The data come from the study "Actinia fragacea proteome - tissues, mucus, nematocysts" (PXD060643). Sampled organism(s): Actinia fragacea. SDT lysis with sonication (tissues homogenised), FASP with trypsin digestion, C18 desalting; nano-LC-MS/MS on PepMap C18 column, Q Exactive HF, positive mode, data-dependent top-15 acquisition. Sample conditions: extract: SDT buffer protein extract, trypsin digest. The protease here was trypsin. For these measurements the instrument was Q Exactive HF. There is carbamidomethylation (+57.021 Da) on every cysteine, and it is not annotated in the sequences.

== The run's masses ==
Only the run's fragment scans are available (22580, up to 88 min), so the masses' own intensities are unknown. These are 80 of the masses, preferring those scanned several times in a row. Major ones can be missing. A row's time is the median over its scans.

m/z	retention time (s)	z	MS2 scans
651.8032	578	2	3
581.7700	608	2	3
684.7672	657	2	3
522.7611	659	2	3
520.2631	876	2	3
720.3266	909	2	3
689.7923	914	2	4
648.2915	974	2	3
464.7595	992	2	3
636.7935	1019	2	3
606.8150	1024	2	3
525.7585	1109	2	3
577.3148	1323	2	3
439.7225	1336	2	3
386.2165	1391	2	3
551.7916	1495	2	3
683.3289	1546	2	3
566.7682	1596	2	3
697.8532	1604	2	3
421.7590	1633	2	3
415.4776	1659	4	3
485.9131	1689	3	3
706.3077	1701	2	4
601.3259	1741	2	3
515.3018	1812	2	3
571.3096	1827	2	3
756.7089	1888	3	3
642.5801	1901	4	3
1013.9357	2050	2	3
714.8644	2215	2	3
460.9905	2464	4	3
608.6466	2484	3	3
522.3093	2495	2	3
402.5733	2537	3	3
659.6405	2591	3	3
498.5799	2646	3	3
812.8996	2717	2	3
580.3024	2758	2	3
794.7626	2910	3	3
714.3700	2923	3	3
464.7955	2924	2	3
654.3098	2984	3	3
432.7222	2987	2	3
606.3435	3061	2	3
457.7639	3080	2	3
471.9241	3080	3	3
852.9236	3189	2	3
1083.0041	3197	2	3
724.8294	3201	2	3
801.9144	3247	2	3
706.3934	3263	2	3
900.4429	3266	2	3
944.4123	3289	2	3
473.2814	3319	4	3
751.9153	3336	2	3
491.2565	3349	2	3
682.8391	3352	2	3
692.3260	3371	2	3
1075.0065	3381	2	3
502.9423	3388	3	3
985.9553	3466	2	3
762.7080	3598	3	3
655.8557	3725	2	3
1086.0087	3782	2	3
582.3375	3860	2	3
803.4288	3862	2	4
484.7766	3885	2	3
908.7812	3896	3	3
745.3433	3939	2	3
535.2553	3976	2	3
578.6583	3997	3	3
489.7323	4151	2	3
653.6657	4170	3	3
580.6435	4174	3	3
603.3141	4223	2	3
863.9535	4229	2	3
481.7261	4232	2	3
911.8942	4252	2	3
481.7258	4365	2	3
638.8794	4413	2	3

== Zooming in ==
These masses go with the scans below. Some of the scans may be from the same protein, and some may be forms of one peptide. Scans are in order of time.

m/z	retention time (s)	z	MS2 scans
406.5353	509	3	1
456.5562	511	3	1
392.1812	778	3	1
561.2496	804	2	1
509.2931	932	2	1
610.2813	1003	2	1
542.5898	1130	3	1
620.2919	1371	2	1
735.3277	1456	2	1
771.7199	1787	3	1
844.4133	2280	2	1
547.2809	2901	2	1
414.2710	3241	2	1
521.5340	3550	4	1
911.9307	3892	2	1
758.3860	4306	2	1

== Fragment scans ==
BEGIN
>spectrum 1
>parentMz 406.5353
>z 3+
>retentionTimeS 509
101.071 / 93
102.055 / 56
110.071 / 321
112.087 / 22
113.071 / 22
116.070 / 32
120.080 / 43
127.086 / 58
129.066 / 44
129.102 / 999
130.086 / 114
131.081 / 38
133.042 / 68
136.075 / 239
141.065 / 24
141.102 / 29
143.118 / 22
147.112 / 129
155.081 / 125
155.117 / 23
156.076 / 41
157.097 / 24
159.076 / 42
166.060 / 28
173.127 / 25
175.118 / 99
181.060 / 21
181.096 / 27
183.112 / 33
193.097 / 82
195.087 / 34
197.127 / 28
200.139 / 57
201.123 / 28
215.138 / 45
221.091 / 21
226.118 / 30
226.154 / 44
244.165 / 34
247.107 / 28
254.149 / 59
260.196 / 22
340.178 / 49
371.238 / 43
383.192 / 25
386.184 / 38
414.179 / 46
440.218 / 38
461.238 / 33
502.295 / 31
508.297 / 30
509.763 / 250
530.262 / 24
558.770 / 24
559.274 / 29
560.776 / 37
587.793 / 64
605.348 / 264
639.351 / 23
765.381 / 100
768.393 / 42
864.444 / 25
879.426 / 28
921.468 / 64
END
Best match: TGYQEHNQLK, firm, 98%
From: Uncharacterized protein LOC116295926 (LOC116295926, A0A6P8I4M2, Actinia tenebrosa)
Labelled peaks: Imm-Q = 101.071, Imm-E = 102.055, Imm-H = 110.071, y1-H2O = 129.102, y1-NH3 = 130.086, a2 = 131.081, Imm-Y = 136.075, b2-H2O = 141.065, y1 = 147.112, b2 = 159.076, y2 = 260.196, y7-NH3++ = 440.218, y4 = 502.295, y8++ = 530.262, y9++ = 558.770, y9++ 13C = 559.274, y5 = 639.351, y6 = 768.393, y7-NH3 = 879.426

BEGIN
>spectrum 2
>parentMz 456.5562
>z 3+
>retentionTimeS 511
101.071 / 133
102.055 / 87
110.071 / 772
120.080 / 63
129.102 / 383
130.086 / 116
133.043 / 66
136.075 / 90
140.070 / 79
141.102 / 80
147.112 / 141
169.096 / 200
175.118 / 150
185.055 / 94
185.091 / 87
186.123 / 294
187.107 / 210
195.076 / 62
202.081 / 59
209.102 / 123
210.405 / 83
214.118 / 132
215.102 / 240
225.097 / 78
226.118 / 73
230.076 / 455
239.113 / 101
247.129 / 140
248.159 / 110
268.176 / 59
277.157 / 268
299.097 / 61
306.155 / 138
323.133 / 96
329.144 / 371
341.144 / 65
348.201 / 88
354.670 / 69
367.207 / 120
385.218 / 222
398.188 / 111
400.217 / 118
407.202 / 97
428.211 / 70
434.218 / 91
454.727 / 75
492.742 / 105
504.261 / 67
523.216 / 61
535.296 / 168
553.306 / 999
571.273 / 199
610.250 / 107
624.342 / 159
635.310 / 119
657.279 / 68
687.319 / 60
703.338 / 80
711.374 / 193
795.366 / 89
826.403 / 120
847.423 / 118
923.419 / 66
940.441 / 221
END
Best match: VDNVNDSAPAHTK, firm, 99%
From: mRNA (guanine-N(7))-methyltransferase (LOC116289651, A0A6P8HIP5, Actinia tenebrosa)
Labelled peaks: Imm-H = 110.071, y1-H2O = 129.102, y1-NH3 = 130.086, internal AP-CO = 141.102, y1 = 147.112, internal AP = 169.096, internal NV-CO = 186.123, a2 = 187.107, internal DN-CO = 202.081, internal AH = 209.102, internal NV = 214.118, b2 = 215.102, internal DN = 230.076, internal HT = 239.113, y2 = 248.159, y5++ = 277.157, internal PAH = 306.155, b3 = 329.144, y3-H2O = 367.207, y3 = 385.218, a4 = 400.217, internal PAHT = 407.202, b4 = 428.211, y5-H2O = 535.296, y5 = 553.306, y6 = 624.342, b6 = 657.279, y7 = 711.374, y8 = 826.403, y9-NH3 = 923.419, y9 = 940.441

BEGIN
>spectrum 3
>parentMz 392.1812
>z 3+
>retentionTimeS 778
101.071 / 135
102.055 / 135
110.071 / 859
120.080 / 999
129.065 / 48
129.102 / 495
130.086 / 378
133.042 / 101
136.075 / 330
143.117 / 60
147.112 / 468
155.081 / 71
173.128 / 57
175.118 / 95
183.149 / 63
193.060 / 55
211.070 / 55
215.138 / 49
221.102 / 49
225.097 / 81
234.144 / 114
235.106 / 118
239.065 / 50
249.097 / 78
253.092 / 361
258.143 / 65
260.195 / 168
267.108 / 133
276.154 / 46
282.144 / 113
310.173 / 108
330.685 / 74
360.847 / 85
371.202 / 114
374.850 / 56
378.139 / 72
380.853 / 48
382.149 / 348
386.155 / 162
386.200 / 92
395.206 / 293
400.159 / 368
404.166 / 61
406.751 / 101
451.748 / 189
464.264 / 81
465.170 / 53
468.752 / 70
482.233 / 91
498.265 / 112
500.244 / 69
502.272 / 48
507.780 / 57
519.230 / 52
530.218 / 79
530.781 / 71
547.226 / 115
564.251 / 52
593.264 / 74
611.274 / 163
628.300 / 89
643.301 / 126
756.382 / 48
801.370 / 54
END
Best match: HDFFQEHSK, firm, 99%
From: mRNA (guanine-N(7))-methyltransferase (LOC116289651, A0A6P8HIP5, Actinia tenebrosa)
Labelled peaks: Imm-Q = 101.071, Imm-E = 102.055, Imm-H = 110.071, Imm-F = 120.080, y1-H2O = 129.102, y1-NH3 = 130.086, y1 = 147.112, a2 = 225.097, y2 = 234.144, internal EH-H2O = 249.097, b2 = 253.092, internal EH = 267.108, y3 = 371.202, b3-H2O = 382.149, b3 = 400.159, y4-H2O = 482.233, y4 = 500.244, y8++ = 519.230, b4 = 547.226, y5-NH3 = 611.274, y5 = 628.300

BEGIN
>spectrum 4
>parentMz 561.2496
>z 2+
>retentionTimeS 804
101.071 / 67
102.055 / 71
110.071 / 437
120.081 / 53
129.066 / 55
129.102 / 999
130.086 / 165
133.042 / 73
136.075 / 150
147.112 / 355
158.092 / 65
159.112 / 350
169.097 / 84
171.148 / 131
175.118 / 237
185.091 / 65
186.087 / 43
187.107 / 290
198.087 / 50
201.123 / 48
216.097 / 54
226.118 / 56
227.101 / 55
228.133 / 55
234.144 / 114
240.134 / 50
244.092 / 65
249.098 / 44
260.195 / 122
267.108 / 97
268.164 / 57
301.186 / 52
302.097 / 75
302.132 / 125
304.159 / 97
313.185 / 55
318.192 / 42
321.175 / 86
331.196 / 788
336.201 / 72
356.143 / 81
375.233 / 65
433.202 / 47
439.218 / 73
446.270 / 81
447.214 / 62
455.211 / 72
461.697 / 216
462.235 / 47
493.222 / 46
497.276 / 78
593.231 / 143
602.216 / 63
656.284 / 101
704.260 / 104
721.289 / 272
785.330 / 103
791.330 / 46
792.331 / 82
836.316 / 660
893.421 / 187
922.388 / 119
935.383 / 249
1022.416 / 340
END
Best match: VSVDQCEER, firm, 99%
From: mRNA (guanine-N(7))-methyltransferase (LOC116289651, A0A6P8HIP5, Actinia tenebrosa)
Labelled peaks: Imm-Q = 101.071, Imm-E = 102.055, Imm-C(cam) = 133.042, y1-NH3 = 158.092, a2 = 159.112, b2-H2O = 169.097, y1 = 175.118, b2 = 187.107, b3-H2O = 268.164, internal SVD = 302.132, y2 = 304.159, y3 = 433.202, y4 = 593.231, y5-NH3 = 704.260, y5 = 721.289, y6 = 836.316, y7 = 935.383, y8 = 1022.416

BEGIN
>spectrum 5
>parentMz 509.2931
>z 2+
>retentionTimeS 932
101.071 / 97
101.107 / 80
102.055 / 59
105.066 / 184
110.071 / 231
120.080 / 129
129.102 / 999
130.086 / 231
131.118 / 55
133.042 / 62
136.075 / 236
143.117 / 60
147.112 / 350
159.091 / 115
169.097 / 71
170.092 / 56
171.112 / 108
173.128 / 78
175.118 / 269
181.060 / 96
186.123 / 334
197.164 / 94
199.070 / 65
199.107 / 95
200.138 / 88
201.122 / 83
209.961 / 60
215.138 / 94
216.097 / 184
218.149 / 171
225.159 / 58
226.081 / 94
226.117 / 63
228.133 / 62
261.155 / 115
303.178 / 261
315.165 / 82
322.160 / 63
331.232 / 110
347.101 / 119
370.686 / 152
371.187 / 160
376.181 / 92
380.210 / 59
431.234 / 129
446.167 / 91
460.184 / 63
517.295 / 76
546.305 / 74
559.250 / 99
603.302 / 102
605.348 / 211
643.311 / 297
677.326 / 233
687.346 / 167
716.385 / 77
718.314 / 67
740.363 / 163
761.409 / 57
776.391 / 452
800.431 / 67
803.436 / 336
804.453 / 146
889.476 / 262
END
Best match: KLVCADIAK, firm, 99%
From: mRNA (guanine-N(7))-methyltransferase (LOC116289651, A0A6P8HIP5, Actinia tenebrosa)
Labelled peaks: a1 = 101.107, y1-H2O = 129.102, y1-NH3 = 130.086, Imm-C(cam) = 133.042, y1 = 147.112, y2-H2O = 200.138, y2-NH3 = 201.122, y2 = 218.149, b2-NH3 = 225.159, y3 = 331.232, internal CAD = 347.101, internal VCAD = 446.167, internal CADI = 460.184, y5 = 517.295, y6 = 677.326, b6 = 687.346, y7 = 776.391, b7 = 800.431, y8 = 889.476

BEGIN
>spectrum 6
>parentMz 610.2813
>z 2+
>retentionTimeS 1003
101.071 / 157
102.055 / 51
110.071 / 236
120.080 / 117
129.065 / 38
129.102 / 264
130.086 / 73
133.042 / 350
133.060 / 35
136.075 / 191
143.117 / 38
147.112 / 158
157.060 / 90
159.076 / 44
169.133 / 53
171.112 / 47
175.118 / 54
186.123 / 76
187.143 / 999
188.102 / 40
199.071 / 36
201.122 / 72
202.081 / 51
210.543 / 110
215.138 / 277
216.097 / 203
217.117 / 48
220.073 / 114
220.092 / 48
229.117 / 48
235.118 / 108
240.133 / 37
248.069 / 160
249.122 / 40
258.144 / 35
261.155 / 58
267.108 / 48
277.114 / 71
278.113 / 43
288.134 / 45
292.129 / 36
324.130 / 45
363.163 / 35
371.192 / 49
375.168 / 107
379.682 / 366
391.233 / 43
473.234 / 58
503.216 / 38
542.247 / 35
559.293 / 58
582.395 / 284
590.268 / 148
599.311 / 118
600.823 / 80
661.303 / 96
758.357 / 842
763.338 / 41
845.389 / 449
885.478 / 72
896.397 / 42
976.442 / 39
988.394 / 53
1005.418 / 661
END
Best match: TICSPAGCRPT, firm, 99%
From: Uncharacterized protein LOC116297518 (LOC116297518, A0A6P8I943, Actinia tenebrosa)
Labelled peaks: internal AG-CO = 101.071, y1-H2O = 102.055, internal AG = 129.065, Imm-C(cam) = 133.042, a2 = 187.143, b2 = 215.138, y2 = 217.117, internal CS-CO = 220.073, internal CS = 248.069, b3 = 375.168, y7++ = 379.682, y9++ = 503.216, internal PAGCR = 542.247, y5 = 590.268, y6 = 661.303, y7 = 758.357, y8 = 845.389, y9-NH3 = 988.394, y9 = 1005.418

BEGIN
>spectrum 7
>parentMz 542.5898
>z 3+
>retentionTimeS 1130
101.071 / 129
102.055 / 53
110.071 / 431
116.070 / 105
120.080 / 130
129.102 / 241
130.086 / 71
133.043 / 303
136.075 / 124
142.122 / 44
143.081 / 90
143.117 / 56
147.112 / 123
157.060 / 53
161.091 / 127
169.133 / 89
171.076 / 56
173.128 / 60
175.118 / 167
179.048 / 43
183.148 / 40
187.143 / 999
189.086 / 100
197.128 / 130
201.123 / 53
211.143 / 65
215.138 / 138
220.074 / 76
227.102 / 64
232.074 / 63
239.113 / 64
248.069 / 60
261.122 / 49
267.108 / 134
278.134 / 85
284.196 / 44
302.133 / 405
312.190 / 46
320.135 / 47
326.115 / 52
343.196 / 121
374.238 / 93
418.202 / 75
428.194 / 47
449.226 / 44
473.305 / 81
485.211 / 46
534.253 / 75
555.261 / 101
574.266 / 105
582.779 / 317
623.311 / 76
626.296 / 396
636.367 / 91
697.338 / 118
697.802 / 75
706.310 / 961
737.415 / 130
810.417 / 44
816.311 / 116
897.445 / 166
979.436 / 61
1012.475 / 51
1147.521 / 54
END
Relative to scan 6, the neutral mass is about 406.20 Da heavier. Recurring here: scan 6's b2. Moved by the same mass, divided by the ion's charge: that scan's y2 to 623.311 (y5 here), y7++ to 582.779 (y10++ here), y9++ to 706.310 (y12++ here).
Best match: TICSPAGCRPTYSR, good, 90%
From: Uncharacterized protein LOC116297518 (LOC116297518, A0A6P8I943, Actinia tenebrosa)
Labelled peaks: Imm-C(cam) = 133.043, Imm-Y = 136.075, y1 = 175.118, a2 = 187.143, b2-H2O = 197.128, b2 = 215.138, internal CS-CO = 220.074, internal CS = 248.069, y9++ = 534.253, y10-NH3++ = 574.266, y10++ = 582.779, y5 = 623.311, y11++ = 626.296, y12-NH3++ = 697.802, y12++ = 706.310, y8-NH3 = 979.436, y10-NH3 = 1147.521

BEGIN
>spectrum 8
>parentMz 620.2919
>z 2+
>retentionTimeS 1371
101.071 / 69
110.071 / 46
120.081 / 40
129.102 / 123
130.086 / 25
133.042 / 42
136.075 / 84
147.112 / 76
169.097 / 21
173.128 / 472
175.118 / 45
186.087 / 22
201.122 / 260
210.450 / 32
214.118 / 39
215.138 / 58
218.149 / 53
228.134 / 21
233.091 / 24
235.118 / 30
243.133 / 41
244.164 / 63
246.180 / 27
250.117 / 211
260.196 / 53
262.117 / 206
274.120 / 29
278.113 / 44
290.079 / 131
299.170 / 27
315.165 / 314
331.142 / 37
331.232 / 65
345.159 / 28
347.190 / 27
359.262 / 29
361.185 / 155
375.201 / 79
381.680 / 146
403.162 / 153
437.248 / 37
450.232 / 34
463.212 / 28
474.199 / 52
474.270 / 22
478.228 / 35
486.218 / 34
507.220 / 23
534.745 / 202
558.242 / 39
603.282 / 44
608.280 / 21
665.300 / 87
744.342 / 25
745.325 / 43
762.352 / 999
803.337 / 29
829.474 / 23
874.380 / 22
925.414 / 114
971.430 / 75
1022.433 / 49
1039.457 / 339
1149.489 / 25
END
Best match: TVNYPGSQMSR, firm, 99%
From: Uncharacterized protein LOC116297518 (LOC116297518, A0A6P8I943, Actinia tenebrosa)
Labelled peaks: Imm-Q = 101.071, Imm-Y = 136.075, a2 = 173.128, y1 = 175.118, b2 = 201.122, internal VN = 214.118, internal NY-CO = 250.117, internal NY = 278.113, b3 = 315.165, y7++ = 381.680, a4 = 450.232, y8++ = 463.212, b4 = 478.228, y5 = 608.280, y6 = 665.300, y7-H2O = 744.342, y7-NH3 = 745.325, y7 = 762.352, y8 = 925.414, y9-NH3 = 1022.433, y9 = 1039.457

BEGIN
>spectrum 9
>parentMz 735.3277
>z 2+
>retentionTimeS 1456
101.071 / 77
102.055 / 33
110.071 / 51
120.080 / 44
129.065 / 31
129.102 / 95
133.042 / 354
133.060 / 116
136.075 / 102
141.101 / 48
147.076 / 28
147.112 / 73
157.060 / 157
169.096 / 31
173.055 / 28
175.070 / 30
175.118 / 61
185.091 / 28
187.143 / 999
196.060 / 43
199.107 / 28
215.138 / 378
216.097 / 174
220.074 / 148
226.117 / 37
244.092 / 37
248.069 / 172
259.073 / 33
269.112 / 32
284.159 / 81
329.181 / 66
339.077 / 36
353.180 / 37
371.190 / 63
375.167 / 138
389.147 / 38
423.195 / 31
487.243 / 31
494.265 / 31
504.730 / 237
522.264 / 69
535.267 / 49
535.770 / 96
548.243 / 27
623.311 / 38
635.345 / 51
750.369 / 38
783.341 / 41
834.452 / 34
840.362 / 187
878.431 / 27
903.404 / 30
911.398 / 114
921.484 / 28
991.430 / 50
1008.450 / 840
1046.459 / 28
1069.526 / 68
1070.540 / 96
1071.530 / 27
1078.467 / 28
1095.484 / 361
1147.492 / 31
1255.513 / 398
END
Against scan 7, this peptide measures about 156.11 Da lighter. Shared peaks include that scan's b2. Moved by the same mass, divided by the ion's charge: scan 7's y10++ to 504.730 (y9++ here), y11++ to 548.243 (y10++ here).
Best match: TICSPAGCRPTYS, firm, 99%
From: Uncharacterized protein LOC116297518 (LOC116297518, A0A6P8I943, Actinia tenebrosa)
Labelled peaks: internal AG-CO = 101.071, internal AG = 129.065, Imm-C(cam) = 133.042, Imm-Y = 136.075, internal PA-CO = 141.101, internal PA = 169.096, internal SP = 185.091, a2 = 187.143, internal PT = 199.107, b2 = 215.138, internal CS-CO = 220.074, internal PAG = 226.117, internal CS = 248.069, y2 = 269.112, b3 = 375.167, y9++ = 504.730, y10++ = 548.243, y5 = 623.311, y6 = 783.341, y7 = 840.362, y8 = 911.398, y9-NH3 = 991.430, y9 = 1008.450, y10 = 1095.484, y11 = 1255.513

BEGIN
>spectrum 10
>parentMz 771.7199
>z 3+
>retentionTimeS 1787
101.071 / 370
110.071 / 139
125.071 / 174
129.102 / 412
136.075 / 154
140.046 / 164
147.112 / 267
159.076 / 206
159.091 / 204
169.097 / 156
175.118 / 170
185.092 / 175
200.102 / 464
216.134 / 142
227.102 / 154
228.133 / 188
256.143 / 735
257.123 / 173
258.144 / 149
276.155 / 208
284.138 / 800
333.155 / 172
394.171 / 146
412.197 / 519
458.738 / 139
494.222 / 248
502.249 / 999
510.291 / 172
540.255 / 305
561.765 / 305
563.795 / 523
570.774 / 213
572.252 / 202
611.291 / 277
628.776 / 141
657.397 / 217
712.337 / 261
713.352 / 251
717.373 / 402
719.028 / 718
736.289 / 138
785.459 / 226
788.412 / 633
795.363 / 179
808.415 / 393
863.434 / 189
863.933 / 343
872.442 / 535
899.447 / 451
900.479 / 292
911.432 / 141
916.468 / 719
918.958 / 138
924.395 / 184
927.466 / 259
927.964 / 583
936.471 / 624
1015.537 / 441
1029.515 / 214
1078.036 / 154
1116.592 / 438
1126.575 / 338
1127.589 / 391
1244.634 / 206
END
Best match: ASPWQQATAQQTVQASKPEEK, firm, 99%
From: Protein CDV3 homolog (LOC116291778, A0A6P8HQD0, Actinia tenebrosa)
Labelled peaks: Imm-Q = 101.071, y1-H2O = 129.102, y1 = 147.112, b2 = 159.076, Imm-W = 159.091, internal SP = 185.092, internal QA = 200.102, internal SK = 216.134, internal PE = 227.102, a3 = 228.133, internal PW-CO = 256.143, internal QQ = 257.123, y2-H2O = 258.144, y2 = 276.155, internal PW = 284.138, internal PWQ = 412.197, y8++ = 458.738, y4 = 502.249, internal PWQQ = 540.255, internal PWQQA = 611.291, internal PWQQAT = 712.337, y6 = 717.373, y19+++ = 719.028, y7 = 788.412, y15++ = 808.415, y16-H2O++ = 863.434, y16-NH3++ = 863.933, y16++ = 872.442, y8-NH3 = 899.447, y8 = 916.468, y17-H2O++ = 927.466, y17-NH3++ = 927.964, y17++ = 936.471, y9 = 1015.537, y18++ = 1029.515, y19++ = 1078.036, y10 = 1116.592, y11 = 1244.634

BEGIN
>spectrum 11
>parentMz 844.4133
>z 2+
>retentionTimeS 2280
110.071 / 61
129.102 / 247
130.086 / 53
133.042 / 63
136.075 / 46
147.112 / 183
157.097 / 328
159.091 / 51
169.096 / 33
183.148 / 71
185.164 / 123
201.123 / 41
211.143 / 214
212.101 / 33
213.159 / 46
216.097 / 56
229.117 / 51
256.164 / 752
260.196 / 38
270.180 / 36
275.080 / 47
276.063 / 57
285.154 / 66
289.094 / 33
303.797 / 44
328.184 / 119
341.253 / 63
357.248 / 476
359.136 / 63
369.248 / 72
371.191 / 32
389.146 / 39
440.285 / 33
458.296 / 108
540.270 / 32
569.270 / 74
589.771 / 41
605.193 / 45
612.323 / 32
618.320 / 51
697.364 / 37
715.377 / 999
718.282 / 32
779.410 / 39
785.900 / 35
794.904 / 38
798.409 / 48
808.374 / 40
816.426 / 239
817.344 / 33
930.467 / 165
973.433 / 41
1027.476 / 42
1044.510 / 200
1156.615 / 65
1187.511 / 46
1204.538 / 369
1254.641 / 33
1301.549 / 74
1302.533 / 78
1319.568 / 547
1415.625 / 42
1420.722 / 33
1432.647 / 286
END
Best match: GVVLDCNNTPCTPIK, firm, 99%
From: Integrin alpha-6-like isoform X1 (LOC116297962, A0A6P8IBG7, Actinia tenebrosa)
Labelled peaks: a2 = 129.102, y1-NH3 = 130.086, Imm-C(cam) = 133.042, y1 = 147.112, b2 = 157.097, internal PI-CO = 183.148, internal VL-CO = 185.164, internal LD-CO = 201.123, internal PI = 211.143, internal VL = 213.159, internal NT = 216.097, internal LD = 229.117, b3 = 256.164, y2 = 260.196, internal CN = 275.080, internal DC = 276.063, internal VLD = 328.184, a4 = 341.253, y3 = 357.248, internal TPC = 359.136, b4 = 369.248, internal LDC = 389.146, y4-H2O = 440.285, y4 = 458.296, internal PCTPI = 569.270, y5 = 618.320, y6-H2O = 697.364, y6 = 715.377, y7-H2O = 798.409, y7 = 816.426, y8 = 930.467, b9 = 973.433, y9-NH3 = 1027.476, y9 = 1044.510, y10-NH3 = 1187.511, y10 = 1204.538, y11-H2O = 1301.549, y11-NH3 = 1302.533, y11 = 1319.568, y12-NH3 = 1415.625, y12 = 1432.647

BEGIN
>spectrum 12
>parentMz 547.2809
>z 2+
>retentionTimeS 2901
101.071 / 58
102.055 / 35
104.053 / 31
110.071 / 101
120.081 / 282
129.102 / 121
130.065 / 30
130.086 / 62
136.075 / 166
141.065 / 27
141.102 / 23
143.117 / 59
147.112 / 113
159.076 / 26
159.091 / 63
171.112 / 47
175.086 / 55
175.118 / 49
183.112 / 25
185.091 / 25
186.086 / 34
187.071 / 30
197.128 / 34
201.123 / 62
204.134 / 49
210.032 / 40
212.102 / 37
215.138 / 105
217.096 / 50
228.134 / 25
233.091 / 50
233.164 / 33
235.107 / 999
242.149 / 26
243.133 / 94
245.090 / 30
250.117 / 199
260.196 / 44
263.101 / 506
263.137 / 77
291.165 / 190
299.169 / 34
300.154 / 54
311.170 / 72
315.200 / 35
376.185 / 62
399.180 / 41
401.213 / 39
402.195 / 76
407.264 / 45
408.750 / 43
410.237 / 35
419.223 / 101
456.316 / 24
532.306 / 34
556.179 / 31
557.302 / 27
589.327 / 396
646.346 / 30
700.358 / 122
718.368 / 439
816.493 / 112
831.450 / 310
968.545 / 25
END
Best match: DFLEGLQSGK, firm, 99%
From: mRNA (guanine-N(7))-methyltransferase (LOC116289651, A0A6P8HIP5, Actinia tenebrosa)
Labelled peaks: Imm-Q = 101.071, Imm-E = 102.055, Imm-F = 120.081, y1-H2O = 129.102, y1-NH3 = 130.086, internal GL-CO = 143.117, y1 = 147.112, internal EG-CO = 159.076, internal GL = 171.112, internal EG = 187.071, y2 = 204.134, internal LE-CO = 215.138, a2 = 235.107, internal LQ = 242.149, internal LE = 243.133, b2-H2O = 245.090, b2 = 263.101, y3 = 291.165, internal GLQ = 299.169, internal LEG = 300.154, b3 = 376.185, y4-H2O = 401.213, y4-NH3 = 402.195, y4 = 419.223, y5 = 532.306, y6 = 589.327, y7-H2O = 700.358, y7 = 718.368, y8 = 831.450

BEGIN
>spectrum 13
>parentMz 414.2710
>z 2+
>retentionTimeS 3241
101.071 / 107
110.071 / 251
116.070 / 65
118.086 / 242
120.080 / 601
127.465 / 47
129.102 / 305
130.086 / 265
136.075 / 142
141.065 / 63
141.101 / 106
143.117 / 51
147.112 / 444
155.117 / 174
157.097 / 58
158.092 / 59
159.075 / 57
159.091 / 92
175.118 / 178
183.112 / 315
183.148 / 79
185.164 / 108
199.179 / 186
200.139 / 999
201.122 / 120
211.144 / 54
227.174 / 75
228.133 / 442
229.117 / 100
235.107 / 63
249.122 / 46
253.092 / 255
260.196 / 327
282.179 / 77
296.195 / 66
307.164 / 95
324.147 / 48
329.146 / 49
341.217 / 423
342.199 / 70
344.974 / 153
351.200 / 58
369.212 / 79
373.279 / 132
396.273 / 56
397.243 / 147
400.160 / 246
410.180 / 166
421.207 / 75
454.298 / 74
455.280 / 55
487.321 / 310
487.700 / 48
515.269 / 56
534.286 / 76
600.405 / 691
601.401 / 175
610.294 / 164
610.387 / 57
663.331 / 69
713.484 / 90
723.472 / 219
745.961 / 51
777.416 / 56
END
Best match: NLLNLLK, firm, 99%
From: Integrin alpha-6-like isoform X1 (LOC116297962, A0A6P8IBG7, Actinia tenebrosa)
Labelled peaks: y1-H2O = 129.102, y1-NH3 = 130.086, y1 = 147.112, a2 = 200.139, b2 = 228.133, y2 = 260.196, b3 = 341.217, y3 = 373.279, internal LLNL = 454.298, y4 = 487.321, y5 = 600.405, y6 = 713.484

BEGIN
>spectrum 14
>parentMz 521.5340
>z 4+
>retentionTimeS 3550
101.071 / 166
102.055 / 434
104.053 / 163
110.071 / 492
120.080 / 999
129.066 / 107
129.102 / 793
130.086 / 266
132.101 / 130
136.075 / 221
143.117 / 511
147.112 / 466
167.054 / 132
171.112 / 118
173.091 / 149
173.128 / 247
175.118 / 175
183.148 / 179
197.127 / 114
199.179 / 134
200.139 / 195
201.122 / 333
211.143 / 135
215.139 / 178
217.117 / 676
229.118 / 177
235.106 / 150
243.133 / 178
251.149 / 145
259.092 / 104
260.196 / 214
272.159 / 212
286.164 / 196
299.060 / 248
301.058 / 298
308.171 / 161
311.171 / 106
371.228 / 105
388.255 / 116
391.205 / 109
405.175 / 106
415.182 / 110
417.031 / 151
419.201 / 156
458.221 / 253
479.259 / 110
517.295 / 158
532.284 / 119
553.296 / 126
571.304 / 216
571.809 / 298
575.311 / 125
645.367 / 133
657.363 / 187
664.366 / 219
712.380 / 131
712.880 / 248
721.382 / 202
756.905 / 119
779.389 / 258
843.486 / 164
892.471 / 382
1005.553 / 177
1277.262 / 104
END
Best match: AKEELAEGLHLIDFEQLK, firm, 99%
From: Coiled-coil domain-containing protein 96-like (LOC116302792, A0A6P8ILZ6, Actinia tenebrosa)
Labelled peaks: Imm-Q = 101.071, Imm-E = 102.055, Imm-H = 110.071, Imm-F = 120.080, y1-H2O = 129.102, y1-NH3 = 130.086, internal GL-CO = 143.117, y1 = 147.112, internal GL = 171.112, b2 = 200.139, internal ID-CO = 201.122, internal EL-CO = 215.139, internal ID = 229.118, internal EL = 243.133, internal LH = 251.149, internal EE = 259.092, y2 = 260.196, internal GLH = 308.171, b3-H2O = 311.171, y3-NH3 = 371.228, y3 = 388.255, internal FEQ = 405.175, b4 = 458.221, internal HLID = 479.259, y4 = 517.295, b5-H2O = 553.296, b5 = 571.304, y9++ = 571.809, y5 = 664.366, y12-H2O++ = 712.380, y12-NH3++ = 712.880, y12++ = 721.382, y13++ = 756.905, y6 = 779.389, y7 = 892.471, y8 = 1005.553

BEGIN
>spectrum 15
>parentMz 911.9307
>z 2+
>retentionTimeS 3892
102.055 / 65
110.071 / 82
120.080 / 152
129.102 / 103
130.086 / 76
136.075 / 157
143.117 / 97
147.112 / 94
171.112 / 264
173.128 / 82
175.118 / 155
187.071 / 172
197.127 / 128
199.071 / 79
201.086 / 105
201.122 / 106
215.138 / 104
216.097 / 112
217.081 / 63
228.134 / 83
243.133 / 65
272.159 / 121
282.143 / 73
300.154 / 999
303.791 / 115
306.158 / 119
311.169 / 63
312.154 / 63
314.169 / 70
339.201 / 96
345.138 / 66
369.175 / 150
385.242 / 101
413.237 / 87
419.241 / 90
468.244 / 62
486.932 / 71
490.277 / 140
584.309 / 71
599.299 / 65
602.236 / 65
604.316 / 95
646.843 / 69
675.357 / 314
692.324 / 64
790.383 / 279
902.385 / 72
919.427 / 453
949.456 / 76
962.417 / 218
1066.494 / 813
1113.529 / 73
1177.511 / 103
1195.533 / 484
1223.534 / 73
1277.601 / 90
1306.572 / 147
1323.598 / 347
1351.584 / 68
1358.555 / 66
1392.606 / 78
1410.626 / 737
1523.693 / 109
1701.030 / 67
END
Best match: IGELSQEFEDANALMR, good, 90%
From: Uncharacterized protein LOC116294163 (LOC116294163, A0A6P8HR47, Actinia tenebrosa)
Labelled peaks: Imm-E = 102.055, Imm-F = 120.080, a2 = 143.117, b2 = 171.112, internal LS-CO = 173.128, y1 = 175.118, internal GE = 187.071, internal LS = 201.122, internal EL-CO = 215.138, internal SQ = 216.097, internal EL = 243.133, a3 = 272.159, b3-H2O = 282.143, b3 = 300.154, y2 = 306.158, internal SQE = 345.138, a4 = 385.242, b4 = 413.237, y3 = 419.241, y4 = 490.277, y5 = 604.316, y6 = 675.357, y7 = 790.383, y8 = 919.427, y9 = 1066.494, y10 = 1195.533, y11-NH3 = 1306.572, y11 = 1323.598, y12-H2O = 1392.606, y12 = 1410.626

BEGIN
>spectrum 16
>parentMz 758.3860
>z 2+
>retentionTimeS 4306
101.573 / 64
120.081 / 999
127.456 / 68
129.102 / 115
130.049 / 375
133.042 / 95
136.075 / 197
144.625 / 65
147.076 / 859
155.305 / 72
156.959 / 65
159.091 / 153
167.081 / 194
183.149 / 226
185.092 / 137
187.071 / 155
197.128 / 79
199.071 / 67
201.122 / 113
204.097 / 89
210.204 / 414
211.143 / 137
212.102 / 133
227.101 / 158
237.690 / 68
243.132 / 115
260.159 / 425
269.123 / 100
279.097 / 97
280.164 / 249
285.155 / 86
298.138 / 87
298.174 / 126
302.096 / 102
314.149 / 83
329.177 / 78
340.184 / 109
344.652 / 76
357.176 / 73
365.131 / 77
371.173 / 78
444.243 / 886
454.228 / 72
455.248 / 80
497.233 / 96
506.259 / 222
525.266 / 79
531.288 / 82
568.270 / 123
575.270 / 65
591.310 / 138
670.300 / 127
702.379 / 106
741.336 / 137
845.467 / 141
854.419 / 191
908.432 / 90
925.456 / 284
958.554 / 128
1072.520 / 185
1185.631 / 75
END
Best match: APEINSEIAFPSLQ, firm, 99%
From: Protein CDV3 homolog (LOC116291778, A0A6P8HQD0, Actinia tenebrosa)
Labelled peaks: Imm-F = 120.081, y1-NH3 = 130.049, y1 = 147.076, internal PS-H2O = 167.081, internal PS = 185.092, internal SL = 201.122, internal PE = 227.101, y2-NH3 = 243.132, y2 = 260.159, internal PSL-H2O = 280.164, b3 = 298.138, internal PSL = 298.174, y3-H2O = 329.177, internal PEI = 340.184, internal EIN = 357.176, y4 = 444.243, internal PEIN = 454.228, b5 = 525.266, y5 = 591.310, internal PEINSE = 670.300, b7 = 741.336, b8 = 854.419, b9-NH3 = 908.432, b9 = 925.456, b10 = 1072.520

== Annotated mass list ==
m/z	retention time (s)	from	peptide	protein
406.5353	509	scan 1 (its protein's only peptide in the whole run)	TGYQEHNQLK	Uncharacterized protein LOC116295926 (A0A6P8I4M2) (rests on one peptide)
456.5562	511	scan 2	VDNVNDSAPAHTK	mRNA (guanine-N(7))-methyltransferase (A0A6P8HIP5)
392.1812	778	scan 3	HDFFQEHSK	mRNA (guanine-N(7))-methyltransferase (A0A6P8HIP5)
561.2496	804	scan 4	VSVDQCEER	mRNA (guanine-N(7))-methyltransferase (A0A6P8HIP5)
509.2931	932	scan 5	KLVCADIAK	mRNA (guanine-N(7))-methyltransferase (A0A6P8HIP5)
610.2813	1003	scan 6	TICSPAGCRPT	Uncharacterized protein LOC116297518 (A0A6P8I943)
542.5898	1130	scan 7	TICSPAGCRPTYSR	Uncharacterized protein LOC116297518 (A0A6P8I943)
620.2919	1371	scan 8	TVNYPGSQMSR	Uncharacterized protein LOC116297518 (A0A6P8I943)
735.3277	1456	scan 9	TICSPAGCRPTYS	Uncharacterized protein LOC116297518 (A0A6P8I943)
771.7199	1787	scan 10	ASPWQQATAQQTVQASKPEEK	Protein CDV3 homolog (A0A6P8HQD0)
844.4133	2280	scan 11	GVVLDCNNTPCTPIK	Integrin alpha-6-like isoform X1 (A0A6P8IBG7)
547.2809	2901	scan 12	DFLEGLQSGK	mRNA (guanine-N(7))-methyltransferase (A0A6P8HIP5)
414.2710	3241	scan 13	NLLNLLK	Integrin alpha-6-like isoform X1 (A0A6P8IBG7)
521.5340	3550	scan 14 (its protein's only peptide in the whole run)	AKEELAEGLHLIDFEQLK	Coiled-coil domain-containing protein 96-like (A0A6P8ILZ6) (rests on one peptide)
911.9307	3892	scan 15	IGELSQEFEDANALMR	Uncharacterized protein LOC116294163 (A0A6P8HR47)
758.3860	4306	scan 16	APEINSEIAFPSLQ	Protein CDV3 homolog (A0A6P8HQD0)

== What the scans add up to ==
- Scans 2, 3, 4, 5 and 12: 5 peptides of mRNA (guanine-N(7))-methyltransferase (LOC116289651, A0A6P8HIP5, Actinia tenebrosa). These scans cover residues 151-168, 329-337, 374-383 and 424-436 of its 548 residues.
- Scans 6, 7, 8 and 9: 4 peptides of Uncharacterized protein LOC116297518 (LOC116297518, A0A6P8I943, Actinia tenebrosa). These scans cover residues 101-114 and 232-242 of its 272 residues.
- Scans 10 and 16: 2 peptides of Protein CDV3 homolog (LOC116291778, A0A6P8HQD0, Actinia tenebrosa). These scans cover residues 171-191 and 226-239 of its 288 residues.
- Scans 11 and 13: 2 peptides of Integrin alpha-6-like isoform X1 (LOC116297962, A0A6P8IBG7, Actinia tenebrosa). These scans cover residues 898-904 and 951-965 of its 1100 residues.